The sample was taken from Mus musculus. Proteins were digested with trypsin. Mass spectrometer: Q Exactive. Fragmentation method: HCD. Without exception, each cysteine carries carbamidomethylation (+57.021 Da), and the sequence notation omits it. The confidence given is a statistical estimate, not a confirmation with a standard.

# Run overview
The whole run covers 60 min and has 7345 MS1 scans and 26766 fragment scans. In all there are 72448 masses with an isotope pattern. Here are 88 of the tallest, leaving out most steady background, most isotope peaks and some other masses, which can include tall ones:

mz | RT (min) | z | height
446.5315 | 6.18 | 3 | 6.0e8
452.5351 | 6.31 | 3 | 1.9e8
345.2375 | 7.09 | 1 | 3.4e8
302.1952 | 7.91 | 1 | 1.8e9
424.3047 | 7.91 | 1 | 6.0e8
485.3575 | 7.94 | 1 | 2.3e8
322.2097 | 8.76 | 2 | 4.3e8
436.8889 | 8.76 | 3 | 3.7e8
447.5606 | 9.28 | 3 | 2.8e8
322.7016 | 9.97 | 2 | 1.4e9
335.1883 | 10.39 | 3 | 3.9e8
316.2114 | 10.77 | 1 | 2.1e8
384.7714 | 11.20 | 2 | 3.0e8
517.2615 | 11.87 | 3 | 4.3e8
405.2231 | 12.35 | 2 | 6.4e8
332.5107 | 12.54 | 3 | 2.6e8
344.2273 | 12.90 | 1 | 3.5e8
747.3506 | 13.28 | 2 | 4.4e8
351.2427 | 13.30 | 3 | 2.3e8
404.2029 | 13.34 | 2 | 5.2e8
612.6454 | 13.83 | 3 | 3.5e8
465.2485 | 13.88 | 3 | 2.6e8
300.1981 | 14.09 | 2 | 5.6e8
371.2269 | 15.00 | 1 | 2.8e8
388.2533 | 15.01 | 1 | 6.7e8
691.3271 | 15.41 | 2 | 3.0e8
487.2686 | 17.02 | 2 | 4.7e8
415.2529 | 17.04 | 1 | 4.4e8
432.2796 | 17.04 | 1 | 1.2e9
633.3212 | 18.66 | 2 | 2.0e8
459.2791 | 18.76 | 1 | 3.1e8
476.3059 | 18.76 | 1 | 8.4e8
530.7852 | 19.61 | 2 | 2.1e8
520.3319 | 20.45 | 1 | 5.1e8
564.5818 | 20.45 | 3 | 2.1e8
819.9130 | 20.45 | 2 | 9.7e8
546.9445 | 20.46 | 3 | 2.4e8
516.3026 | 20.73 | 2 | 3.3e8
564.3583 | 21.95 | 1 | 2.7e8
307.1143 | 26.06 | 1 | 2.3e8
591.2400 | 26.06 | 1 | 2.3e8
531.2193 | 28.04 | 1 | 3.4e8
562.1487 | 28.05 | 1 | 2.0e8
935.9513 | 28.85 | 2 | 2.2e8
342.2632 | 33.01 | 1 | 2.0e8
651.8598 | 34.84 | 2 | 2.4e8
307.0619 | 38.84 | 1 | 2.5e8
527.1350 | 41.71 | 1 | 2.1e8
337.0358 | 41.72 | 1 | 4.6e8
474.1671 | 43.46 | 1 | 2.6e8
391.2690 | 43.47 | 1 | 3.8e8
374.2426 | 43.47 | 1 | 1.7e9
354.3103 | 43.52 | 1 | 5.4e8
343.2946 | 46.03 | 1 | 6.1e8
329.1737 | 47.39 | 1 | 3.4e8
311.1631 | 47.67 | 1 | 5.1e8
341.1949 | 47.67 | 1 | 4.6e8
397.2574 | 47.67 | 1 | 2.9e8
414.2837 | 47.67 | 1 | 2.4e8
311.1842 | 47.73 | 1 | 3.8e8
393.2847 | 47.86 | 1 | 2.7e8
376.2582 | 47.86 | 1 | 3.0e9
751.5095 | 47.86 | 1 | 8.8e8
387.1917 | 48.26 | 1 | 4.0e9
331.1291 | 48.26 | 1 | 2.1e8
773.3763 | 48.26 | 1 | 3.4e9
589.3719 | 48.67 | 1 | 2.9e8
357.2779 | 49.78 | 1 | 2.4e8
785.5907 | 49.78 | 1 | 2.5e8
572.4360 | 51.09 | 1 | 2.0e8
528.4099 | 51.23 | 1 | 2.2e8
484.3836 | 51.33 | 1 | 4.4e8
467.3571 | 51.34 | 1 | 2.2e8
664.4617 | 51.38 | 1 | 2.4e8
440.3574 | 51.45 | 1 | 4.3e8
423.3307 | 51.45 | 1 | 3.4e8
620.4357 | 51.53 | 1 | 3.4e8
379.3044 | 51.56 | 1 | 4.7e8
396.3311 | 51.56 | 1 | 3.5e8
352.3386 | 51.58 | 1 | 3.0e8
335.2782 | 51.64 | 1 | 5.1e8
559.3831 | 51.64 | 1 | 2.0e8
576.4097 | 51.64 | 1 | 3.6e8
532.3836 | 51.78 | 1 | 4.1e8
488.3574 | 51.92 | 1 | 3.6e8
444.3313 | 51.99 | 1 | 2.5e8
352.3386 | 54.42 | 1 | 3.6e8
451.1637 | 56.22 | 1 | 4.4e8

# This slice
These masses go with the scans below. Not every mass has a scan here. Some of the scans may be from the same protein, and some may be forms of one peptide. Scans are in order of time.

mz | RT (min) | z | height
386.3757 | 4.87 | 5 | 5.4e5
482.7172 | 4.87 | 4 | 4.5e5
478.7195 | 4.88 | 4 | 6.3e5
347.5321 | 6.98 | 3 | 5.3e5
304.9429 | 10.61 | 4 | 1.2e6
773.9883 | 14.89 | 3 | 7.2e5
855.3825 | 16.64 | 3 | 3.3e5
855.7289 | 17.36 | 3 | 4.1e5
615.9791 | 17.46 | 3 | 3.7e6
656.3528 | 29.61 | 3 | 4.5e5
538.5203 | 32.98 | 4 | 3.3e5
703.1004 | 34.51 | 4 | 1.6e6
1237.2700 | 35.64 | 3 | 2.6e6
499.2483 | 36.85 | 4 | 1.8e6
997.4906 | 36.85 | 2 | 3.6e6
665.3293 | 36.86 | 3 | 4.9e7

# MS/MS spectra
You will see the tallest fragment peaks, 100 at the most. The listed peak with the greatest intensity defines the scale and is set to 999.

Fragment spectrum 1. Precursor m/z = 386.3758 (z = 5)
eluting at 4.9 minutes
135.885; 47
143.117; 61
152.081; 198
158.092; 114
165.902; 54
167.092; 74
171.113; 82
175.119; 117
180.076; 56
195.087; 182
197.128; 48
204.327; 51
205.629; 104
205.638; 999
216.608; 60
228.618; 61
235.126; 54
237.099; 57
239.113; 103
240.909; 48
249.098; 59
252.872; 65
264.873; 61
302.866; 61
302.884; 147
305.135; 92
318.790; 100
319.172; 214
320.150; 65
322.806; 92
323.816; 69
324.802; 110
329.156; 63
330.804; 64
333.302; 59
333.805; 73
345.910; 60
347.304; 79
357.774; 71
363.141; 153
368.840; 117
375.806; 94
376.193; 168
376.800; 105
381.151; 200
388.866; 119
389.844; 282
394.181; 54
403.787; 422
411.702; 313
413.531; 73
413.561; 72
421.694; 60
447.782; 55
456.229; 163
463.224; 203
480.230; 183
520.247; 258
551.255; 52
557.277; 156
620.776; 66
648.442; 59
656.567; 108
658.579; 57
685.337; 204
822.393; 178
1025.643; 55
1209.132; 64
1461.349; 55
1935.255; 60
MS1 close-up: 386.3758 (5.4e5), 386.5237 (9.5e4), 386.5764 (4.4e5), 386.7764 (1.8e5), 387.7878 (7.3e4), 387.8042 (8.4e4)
Marked peaks: 175.119 is y1 +R; 319.172 is y3 +SG; 376.193 is y4 +G; 463.224 is y5 +S; 520.247 is y6 +G; 329.156 is y7^2 +H; 421.694 is y9^2 +GQ; 620.776 is y13^2; 180.076 is b1 +[Acetyl]-H; 237.099 is b2 +G; 381.151 is b4 +SG; 551.255 is b6 +LG; 158.092 is y1-NH3; 320.150 is y7-H2O^2; 363.141 is b4-H2O; 152.081 is a1
Peptide candidates:
1. [Acetyl]-HGSGLGHSSSHGQHGSGSGR | 0.90
Protein: Hornerin (HRNR, Q86YZ3, Homo sapiens), a common contaminant

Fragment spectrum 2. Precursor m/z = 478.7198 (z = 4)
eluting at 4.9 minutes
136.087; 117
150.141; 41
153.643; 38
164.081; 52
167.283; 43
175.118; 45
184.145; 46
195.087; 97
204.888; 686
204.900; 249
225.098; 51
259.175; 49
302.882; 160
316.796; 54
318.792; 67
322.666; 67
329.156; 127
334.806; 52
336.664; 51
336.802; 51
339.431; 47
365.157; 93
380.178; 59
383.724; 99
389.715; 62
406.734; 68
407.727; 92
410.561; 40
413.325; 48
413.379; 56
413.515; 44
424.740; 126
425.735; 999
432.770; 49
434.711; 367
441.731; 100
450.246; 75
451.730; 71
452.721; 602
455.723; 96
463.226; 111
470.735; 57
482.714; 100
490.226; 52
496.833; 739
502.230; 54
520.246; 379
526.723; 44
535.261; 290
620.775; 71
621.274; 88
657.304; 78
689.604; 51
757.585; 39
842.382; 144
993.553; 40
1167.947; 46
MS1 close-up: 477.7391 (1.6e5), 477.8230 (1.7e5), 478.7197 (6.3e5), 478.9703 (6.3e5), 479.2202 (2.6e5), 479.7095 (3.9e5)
Relative to scan 1, the neutral mass is about 15.99 Da lighter. Shared peaks include scan 1's y1, y5, y6, y7^2 and y13^2. Shifted by that mass: scan 1's b1 to 164.081, b4 to 365.157, b6 to 535.261.
Marked peaks: 175.118 is y1 +R; 463.226 is y5; 520.246 is y6 +G; 657.304 is y7 +H; 329.156 is y7^2; 842.382 is y9 +GQ; 490.226 is y10^2 +H; 620.775 is y13^2 +SSS; 164.081 is b1 +[Delta:H(2)C(2)]-H; 365.157 is b4 +GSG; 535.261 is b6 +LG; 336.664 is b7^2 +H; 380.178 is b8^2 +S; 502.230 is y6-H2O; 136.087 is a1; 621.274 is y13^2 iso1
Peptide candidates:
1. [Delta:H(2)C(2)]-HGSGLGHSSSHGQHGSGSGR | 0.70
Protein: Hornerin (HRNR, Q86YZ3, Homo sapiens), a common contaminant, if the peptide is right

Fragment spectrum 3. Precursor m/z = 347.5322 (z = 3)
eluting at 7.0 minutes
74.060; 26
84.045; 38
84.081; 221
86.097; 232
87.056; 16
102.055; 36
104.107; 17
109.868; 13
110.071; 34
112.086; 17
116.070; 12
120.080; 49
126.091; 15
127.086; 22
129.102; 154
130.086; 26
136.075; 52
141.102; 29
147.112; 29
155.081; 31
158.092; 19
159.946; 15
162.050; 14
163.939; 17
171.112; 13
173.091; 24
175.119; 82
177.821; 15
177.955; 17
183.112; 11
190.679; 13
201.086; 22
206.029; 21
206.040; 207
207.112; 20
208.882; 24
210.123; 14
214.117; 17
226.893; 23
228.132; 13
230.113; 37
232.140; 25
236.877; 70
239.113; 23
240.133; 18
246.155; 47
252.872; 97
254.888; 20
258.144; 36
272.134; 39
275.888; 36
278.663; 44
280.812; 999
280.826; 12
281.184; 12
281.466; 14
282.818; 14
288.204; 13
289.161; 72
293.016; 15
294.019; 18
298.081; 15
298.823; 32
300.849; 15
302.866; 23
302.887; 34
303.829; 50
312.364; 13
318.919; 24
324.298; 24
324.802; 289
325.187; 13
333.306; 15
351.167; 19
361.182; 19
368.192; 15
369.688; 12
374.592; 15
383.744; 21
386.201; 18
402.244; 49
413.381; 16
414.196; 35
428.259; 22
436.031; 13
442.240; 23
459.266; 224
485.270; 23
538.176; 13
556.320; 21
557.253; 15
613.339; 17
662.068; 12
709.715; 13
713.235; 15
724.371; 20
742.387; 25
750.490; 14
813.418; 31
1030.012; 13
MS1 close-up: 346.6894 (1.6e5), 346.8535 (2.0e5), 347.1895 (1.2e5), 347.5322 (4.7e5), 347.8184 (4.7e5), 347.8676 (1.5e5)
Marked peaks: 175.119 is y1 +R; 289.161 is y2 +N; 402.244 is y3 +L; 459.266 is y4 +G; 556.320 is y5 +P; 278.663 is y5^2; 613.339 is y6 +G; 742.387 is y7 +E; 813.418 is y8 +A; 485.270 is b5; 158.092 is y1-NH3; 272.134 is y2-NH3; 442.240 is y4-NH3; 724.371 is y7-H2O; 141.102 is b3-H2O^2; 325.187 is int. GPGL; 386.201 is int. KAEG; 84.045 is immonium E-H2O; 84.081 is immonium K-NH3; 86.097 is immonium L/I; 87.056 is immonium N; 102.055 is immonium E; 112.086 is immonium R-NH3
Peptide candidates:
1. VKAEGPGLNR | 0.99
Protein: Filamin-A (Flna, Q8BTM8)

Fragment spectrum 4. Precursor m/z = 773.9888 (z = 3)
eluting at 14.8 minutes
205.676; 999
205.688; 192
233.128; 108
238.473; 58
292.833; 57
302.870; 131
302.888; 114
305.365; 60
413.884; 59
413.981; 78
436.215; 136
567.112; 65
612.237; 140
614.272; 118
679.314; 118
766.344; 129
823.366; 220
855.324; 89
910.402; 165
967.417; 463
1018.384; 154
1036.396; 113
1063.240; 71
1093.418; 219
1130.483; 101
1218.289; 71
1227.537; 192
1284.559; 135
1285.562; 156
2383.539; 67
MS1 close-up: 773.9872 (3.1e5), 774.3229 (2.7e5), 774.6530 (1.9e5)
Marked peaks: 436.215 is y4; 679.314 is y6 +GW; 766.344 is y7 +S; 823.366 is y8 +G; 910.402 is y9 +S; 967.417 is y10 +G; 1130.483 is y11 +Y; 1227.537 is y12 +P; 614.272 is y12^2; 1284.559 is y13 +G; 612.237 is b7; 1036.396 is b11; 1093.418 is b12 +G; 855.324 is b10-H2O; 1018.384 is b11-H2O; 1285.562 is y13 iso1
Peptide candidates:
1. HGSGSGQ[Deamidated]SSSYGPYGSGSGWSSSR | 0.80
Protein: Hornerin (HRNR, Q86YZ3, Homo sapiens), a common contaminant, if the peptide is right

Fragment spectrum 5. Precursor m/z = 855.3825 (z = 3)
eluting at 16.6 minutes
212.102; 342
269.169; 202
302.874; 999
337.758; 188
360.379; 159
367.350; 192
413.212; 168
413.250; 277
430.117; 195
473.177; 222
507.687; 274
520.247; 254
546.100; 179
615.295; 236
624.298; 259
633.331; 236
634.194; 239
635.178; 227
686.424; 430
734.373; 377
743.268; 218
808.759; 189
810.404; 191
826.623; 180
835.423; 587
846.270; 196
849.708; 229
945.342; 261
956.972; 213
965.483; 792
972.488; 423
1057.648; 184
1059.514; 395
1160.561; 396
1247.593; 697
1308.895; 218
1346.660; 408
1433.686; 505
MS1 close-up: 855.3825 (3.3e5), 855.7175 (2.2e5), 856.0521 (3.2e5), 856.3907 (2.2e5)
Marked peaks: no assignments
Peptide candidates: unknown

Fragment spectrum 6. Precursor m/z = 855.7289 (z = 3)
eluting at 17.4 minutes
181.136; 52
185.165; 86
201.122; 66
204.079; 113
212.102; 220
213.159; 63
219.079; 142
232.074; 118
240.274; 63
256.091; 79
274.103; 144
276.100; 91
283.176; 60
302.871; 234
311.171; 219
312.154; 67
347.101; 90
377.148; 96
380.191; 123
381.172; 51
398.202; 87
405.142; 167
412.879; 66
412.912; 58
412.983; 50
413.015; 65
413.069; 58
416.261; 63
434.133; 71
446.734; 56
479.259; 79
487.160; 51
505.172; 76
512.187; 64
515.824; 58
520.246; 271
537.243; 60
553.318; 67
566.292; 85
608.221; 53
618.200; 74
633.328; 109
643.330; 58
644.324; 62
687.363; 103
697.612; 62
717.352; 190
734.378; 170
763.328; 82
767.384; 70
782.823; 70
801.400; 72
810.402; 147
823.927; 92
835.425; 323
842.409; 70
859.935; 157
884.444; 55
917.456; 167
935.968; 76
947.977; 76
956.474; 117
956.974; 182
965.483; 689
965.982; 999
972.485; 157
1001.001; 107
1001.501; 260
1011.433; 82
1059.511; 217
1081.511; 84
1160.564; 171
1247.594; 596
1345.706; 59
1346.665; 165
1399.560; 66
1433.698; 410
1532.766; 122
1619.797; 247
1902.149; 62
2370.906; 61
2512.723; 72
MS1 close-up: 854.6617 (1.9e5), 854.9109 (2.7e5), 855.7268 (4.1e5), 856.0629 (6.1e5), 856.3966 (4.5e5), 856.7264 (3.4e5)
Marked peaks: 520.246 is y6; 633.328 is y7 +I; 734.378 is y8 +T; 835.425 is y9 +T; 972.485 is y10 +H; 1059.511 is y11 +S; 1160.564 is y12 +T; 1247.594 is y13 +S; 1346.665 is y14 +V; 1433.698 is y15 +S; 717.352 is y15^2; 1532.766 is y16 +V; 1619.797 is y17 +S; 810.402 is y17^2; 859.935 is y18^2 +V; 965.483 is y20^2 +PN; 1001.001 is y21^2 +A; 219.079 is b2 +MS; 276.100 is b3 +G; 405.142 is b4 +E; 801.400 is y17-H2O^2; 956.474 is y20-H2O^2; 956.974 is y20-NH3^2; 618.200 is b6-H2O; 377.148 is a4; 201.122 is int. IS; 204.079 is int. CA-CO; 212.102 is int. PN; 232.074 is int. CA; 256.091 is int. SGE-H2O; 274.103 is int. SGE; 311.171 is int. PNV; 347.101 is int. GEC; 398.202 is int. PNVS; 434.133 is int. SGEC; 965.982 is y20^2 iso1
Peptide candidates:
1. MSGECAPNVSVSVSTSHTTISGGGSR | 0.99
Protein: Keratin, type II cytoskeletal 1 (KRT1, P04264, Homo sapiens) (or a close relative), a common contaminant

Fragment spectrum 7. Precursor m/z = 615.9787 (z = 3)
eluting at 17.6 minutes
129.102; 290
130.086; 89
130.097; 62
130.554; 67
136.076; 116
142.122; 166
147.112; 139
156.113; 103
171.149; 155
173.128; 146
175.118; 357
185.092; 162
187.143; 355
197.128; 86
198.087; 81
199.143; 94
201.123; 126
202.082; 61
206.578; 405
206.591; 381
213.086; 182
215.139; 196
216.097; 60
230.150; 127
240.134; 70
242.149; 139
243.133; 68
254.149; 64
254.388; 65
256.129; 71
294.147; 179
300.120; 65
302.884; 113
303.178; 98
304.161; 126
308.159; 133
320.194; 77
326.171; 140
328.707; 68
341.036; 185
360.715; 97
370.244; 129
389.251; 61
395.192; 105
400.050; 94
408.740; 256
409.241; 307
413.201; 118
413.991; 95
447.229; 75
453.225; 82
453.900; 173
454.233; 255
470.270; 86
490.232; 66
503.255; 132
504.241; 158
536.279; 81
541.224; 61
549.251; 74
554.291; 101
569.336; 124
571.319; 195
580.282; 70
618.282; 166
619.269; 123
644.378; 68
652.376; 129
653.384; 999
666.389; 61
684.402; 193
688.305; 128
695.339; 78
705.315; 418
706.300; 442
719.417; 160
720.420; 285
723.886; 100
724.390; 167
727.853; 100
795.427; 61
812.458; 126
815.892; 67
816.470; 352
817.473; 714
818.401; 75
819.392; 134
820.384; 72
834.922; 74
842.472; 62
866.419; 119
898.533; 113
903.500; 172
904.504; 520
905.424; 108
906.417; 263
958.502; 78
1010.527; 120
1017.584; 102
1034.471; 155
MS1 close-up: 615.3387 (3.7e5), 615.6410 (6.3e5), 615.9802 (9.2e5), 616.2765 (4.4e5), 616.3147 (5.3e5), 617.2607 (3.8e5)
Marked peaks: 175.118 is y1 +R; 304.161 is y2 +Q[Deamidated]; 504.241 is y4 +AE; 619.269 is y5 +D; 706.300 is y6 +S; 819.392 is y7 +I; 906.417 is y8 +S; 1034.471 is y9 +Q; 695.339 is y12^2 +NLQ; 370.244 is b3 +KQI; 571.319 is b5 +SN; 684.402 is b6 +L; 812.458 is b7 +Q; 240.134 is b2-NH3; 554.291 is b5-NH3; 666.389 is b6-H2O; 795.427 is b7-NH3; 1010.527 is b9-NH3
Peptide candidates:
1. KQISNLQQSISDAEQ[Deamidated]R | 0.80
2. KQISNLQQ[Deamidated]SISDAEQR | 0.10
The peaks do not settle the modification site.
Protein: Keratin, type II cytoskeletal 1 (KRT1, P04264, Homo sapiens) (or a close relative), a common contaminant

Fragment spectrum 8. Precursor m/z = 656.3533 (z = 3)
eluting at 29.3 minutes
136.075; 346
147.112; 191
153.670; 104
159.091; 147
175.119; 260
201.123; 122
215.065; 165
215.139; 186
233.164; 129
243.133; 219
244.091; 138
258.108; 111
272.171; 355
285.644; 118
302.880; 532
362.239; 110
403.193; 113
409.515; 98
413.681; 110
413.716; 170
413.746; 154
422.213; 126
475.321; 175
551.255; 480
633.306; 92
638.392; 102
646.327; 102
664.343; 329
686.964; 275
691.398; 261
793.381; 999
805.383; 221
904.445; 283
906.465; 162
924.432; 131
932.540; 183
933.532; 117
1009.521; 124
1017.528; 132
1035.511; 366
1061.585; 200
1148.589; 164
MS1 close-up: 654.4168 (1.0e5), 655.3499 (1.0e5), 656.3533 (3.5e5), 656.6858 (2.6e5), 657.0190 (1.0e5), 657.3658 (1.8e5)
Marked peaks: 147.112 is y1 +K; 362.239 is y3 +SK; 475.321 is y4 +L; 691.398 is y6 +SQ[Deamidated]; 932.540 is y8 +LQ; 1061.585 is y9 +E; 422.213 is b4; 551.255 is b5 +E; 664.343 is b6 +L; 793.381 is b7 +E; 906.465 is b8 +I; 1035.511 is b9 +E; 1148.589 is b10 +L; 646.327 is b6-H2O; 201.123 is int. LS; 215.139 is int. EL-CO; 243.133 is int. EL; 258.108 is int. QE
Peptide candidates:
1. HGVQELEIELQSQ[Deamidated]LSKK | 0.95
Protein: Keratin, type I cytoskeletal 9 (KRT9, P35527, Homo sapiens) (or a close relative), a common contaminant

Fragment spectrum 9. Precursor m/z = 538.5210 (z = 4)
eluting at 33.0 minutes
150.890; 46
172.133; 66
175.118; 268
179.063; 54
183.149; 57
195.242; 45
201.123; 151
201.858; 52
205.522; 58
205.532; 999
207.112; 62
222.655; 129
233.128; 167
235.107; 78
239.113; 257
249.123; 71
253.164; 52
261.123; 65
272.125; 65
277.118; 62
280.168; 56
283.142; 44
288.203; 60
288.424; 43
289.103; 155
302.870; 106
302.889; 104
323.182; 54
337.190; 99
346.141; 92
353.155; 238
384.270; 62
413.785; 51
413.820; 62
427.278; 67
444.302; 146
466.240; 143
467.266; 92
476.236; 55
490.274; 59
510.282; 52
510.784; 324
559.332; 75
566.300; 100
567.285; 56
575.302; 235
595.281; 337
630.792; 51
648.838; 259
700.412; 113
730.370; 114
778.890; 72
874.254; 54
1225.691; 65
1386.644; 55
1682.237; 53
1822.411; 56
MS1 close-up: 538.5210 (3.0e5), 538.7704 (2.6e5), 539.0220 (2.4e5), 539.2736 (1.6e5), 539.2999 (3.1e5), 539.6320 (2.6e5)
Marked peaks: 175.118 is y1 +R; 444.302 is y3 +LR; 222.655 is y3^2; 559.332 is y4 +N[Deamidated]; 280.168 is y4^2; 337.190 is y5^2 +N; 467.266 is y7^2 +FI; 510.784 is y8^2 +S; 575.302 is y9^2 +E; 648.838 is y10^2 +F; 730.370 is y11^2 +Y; 778.890 is y12^2 +P; 239.113 is b2 +TH; 353.155 is b3 +N; 466.240 is b4 +L; 595.281 is b5 +E; 427.278 is y3-NH3; 566.300 is y9-H2O^2; 567.285 is a5; 207.112 is int. SF-CO; 233.128 is int. PY-CO; 235.107 is int. SF; 249.123 is int. FE-CO; 261.123 is int. PY; 277.118 is int. FE
Peptide candidates:
1. THNLEPYFESFINN[Deamidated]LRR | 0.99
Protein: Keratin, type II cytoskeletal 1 (KRT1, P04264, Homo sapiens) (or a close relative), a common contaminant

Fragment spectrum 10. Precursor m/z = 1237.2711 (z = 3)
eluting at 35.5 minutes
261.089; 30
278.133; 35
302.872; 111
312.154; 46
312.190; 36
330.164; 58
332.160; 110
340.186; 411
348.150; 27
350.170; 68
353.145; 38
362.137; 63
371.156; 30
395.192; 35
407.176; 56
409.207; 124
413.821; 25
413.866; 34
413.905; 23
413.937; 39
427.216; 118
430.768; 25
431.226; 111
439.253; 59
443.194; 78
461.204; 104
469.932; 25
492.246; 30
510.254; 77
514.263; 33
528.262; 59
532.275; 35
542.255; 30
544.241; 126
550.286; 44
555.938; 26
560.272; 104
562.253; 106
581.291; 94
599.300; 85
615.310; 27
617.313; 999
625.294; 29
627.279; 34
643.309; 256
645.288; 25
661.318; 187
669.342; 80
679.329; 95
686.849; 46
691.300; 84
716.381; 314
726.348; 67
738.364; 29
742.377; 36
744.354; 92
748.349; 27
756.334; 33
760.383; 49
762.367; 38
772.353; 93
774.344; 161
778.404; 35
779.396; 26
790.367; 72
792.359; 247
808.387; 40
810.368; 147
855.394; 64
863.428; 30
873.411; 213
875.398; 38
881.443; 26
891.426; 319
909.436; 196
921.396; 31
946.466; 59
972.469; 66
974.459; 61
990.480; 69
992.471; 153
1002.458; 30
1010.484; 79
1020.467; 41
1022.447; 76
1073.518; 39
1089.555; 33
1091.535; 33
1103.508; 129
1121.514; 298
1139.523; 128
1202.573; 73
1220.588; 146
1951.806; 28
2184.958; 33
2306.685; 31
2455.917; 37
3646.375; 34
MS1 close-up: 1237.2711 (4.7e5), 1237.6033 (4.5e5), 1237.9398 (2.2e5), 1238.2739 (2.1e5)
Marked peaks: 560.272 is y10^2; 330.164 is b3 +LSE; 461.204 is b4 +M; 748.349 is b7 +SVT; 992.471 is b9 +LM; 1010.484 is b19^2; 643.309 is y12-H2O^2; 312.154 is b3-H2O; 443.194 is b4-H2O; 974.459 is b9-H2O
Peptide candidates:
1. LSEMSVTLMRDPSM[Oxidation]SPLGAATLTPSSTCPSLIEGR selected as M+1 | 0.25
2. LSEMSVTLM[Oxidation]RDPSMSPLGAATLTPSSTCPSLIEGR selected as M+1 | 0.20
3. LSEMSVTLMRDP[Oxidation]SMSPLGAATLTPSSTCPSLIEGR selected as M+1 | 0.05
4. LSEMSVTLMRDPSMSP[Oxidation]LGAATLTPSSTCPSLIEGR selected as M+1 | 0.05
The peaks do not settle the modification site.
Protein: Kinesin-like protein KIF1A (Kif1a, P33173), if the peptide is right

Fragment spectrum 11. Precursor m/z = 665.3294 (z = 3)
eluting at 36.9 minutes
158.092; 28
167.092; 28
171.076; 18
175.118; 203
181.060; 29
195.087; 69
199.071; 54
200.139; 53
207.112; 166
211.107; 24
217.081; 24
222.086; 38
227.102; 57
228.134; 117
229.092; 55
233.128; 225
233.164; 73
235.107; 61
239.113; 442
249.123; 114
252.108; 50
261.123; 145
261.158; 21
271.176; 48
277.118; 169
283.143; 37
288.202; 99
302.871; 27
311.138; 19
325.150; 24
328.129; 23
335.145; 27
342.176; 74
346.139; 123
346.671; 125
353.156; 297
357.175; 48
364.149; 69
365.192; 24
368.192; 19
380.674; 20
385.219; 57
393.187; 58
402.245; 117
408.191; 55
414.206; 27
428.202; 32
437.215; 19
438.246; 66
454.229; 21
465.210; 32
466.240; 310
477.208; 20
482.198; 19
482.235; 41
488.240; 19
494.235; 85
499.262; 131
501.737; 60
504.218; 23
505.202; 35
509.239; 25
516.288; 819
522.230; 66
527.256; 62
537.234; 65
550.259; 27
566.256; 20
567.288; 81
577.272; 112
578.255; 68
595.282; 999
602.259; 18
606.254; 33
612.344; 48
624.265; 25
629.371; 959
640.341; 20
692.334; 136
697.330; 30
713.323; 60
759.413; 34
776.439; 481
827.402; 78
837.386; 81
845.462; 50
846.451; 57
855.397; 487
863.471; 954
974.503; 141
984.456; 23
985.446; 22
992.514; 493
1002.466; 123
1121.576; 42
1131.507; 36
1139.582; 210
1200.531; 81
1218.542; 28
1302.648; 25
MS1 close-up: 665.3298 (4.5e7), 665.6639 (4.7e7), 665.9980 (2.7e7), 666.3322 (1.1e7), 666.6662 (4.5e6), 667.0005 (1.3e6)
Against scan 9, this peptide measures about 157.09 Da lighter. Shared peaks include that scan's b2, b3, b4, b5 and y1. Shifted by that mass: scan 9's y4 to 402.245 (y3 here).
Marked peaks: 175.118 is y1 +R; 288.202 is y2 +L; 402.245 is y3 +N; 516.288 is y4 +N; 629.371 is y5 +I; 776.439 is y6 +F; 863.471 is y7 +S; 992.514 is y8 +E; 1139.582 is y9 +F; 1302.648 is y10 +Y; 239.113 is b2 +TH; 353.156 is b3 +N; 466.240 is b4 +L; 595.282 is b5 +E; 692.334 is b6 +P; 346.671 is b6^2; 855.397 is b7 +Y; 428.202 is b7^2; 1002.466 is b8 +F; 501.737 is b8^2; 1131.507 is b9 +E; 566.256 is b9^2; 1218.542 is b10 +S; 158.092 is y1-NH3; 271.176 is y2-NH3; 385.219 is y3-NH3; 499.262 is y4-NH3; 612.344 is y5-NH3; 759.413 is y6-NH3; 845.462 is y7-H2O; 846.451 is y7-NH3; 974.503 is y8-H2O; 1121.576 is y9-H2O; 335.145 is b3-H2O; 577.272 is b5-H2O; 578.255 is b5-NH3; 837.386 is b7-H2O; 984.456 is b8-H2O; 985.446 is b8-NH3; 1200.531 is b10-H2O; 438.246 is a4; 567.288 is a5; 827.402 is a7; 199.071 is int. ES-H2O; 200.139 is int. NL-CO; 207.112 is int. SF-CO; 217.081 is int. ES; 227.102 is int. EP; 228.134 is int. NL; 229.092 is int. NN; 233.128 is int. PY-CO; 233.164 is int. FI-CO; 235.107 is int. SF; 249.123 is int. FE-CO; 252.108 is int. HN; 261.123 is int. PY; 261.158 is int. FI; 277.118 is int. FE; 283.143 is int. YF-CO; 311.138 is int. YF; 342.176 is int. INN; 346.139 is int. FES-H2O; 357.175 is int. NLE; 364.149 is int. FES; 365.192 is int. HNL; 408.191 is int. PYF; 454.229 is int. NLEP; 494.235 is int. HNLE; 537.234 is int. EPYF; 624.265 is int. PYFES
Peptide candidates:
1. THNLEPYFESFINNLR | 0.99
Protein: Keratin, type II cytoskeletal 1 (KRT1, P04264, Homo sapiens) (or a close relative), a common contaminant

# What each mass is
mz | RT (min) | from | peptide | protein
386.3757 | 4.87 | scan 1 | [Acetyl]-HGSGLGHSSSHGQHGSGSGR | HRNR of Homo sapiens, a contaminant
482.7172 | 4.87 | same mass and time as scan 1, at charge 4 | [Acetyl]-HGSGLGHSSSHGQHGSGSGR | HRNR of Homo sapiens, a contaminant
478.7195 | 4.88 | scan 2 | [Delta:H(2)C(2)]-HGSGLGHSSSHGQHGSGSGR (uncertain) | HRNR of Homo sapiens, a contaminant, if the peptide is right
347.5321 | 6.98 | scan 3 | VKAEGPGLNR | Flna
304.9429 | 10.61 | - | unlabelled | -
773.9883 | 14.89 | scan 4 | HGSGSGQ[Deamidated]SSSYGPYGSGSGWSSSR (uncertain) | HRNR of Homo sapiens, a contaminant, if the peptide is right
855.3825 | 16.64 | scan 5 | unlabelled | -
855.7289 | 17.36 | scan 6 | MSGECAPNVSVSVSTSHTTISGGGSR | KRT1 of Homo sapiens (or a close relative), a contaminant
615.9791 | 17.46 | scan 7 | KQISNLQQSISDAEQ[Deamidated]R (site uncertain) | KRT1 of Homo sapiens (or a close relative), a contaminant
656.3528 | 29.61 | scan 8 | HGVQELEIELQSQ[Deamidated]LSKK | KRT9 of Homo sapiens (or a close relative), a contaminant
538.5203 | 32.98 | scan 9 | THNLEPYFESFINN[Deamidated]LRR | KRT1 of Homo sapiens (or a close relative), a contaminant
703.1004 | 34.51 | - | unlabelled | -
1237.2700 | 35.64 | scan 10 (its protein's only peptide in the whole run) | LSEMSVTLMRDPSM[Oxidation]SPLGAATLTPSSTCPSLIEGR selected as M+1 (only a guess) | Kif1a, if the peptide is right (rests on one peptide)
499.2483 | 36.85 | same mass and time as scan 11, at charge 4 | THNLEPYFESFINNLR | KRT1 of Homo sapiens (or a close relative), a contaminant
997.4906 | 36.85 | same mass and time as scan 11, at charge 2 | THNLEPYFESFINNLR | KRT1 of Homo sapiens (or a close relative), a contaminant
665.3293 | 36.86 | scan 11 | THNLEPYFESFINNLR | KRT1 of Homo sapiens (or a close relative), a contaminant

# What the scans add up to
- Scans 6, 7, 9 and 11: 4 peptides of Keratin, type II cytoskeletal 1 (KRT1, P04264, Homo sapiens), a common contaminant. These scans cover residues 224-240, 417-432 and 493-518 of its 644 residues.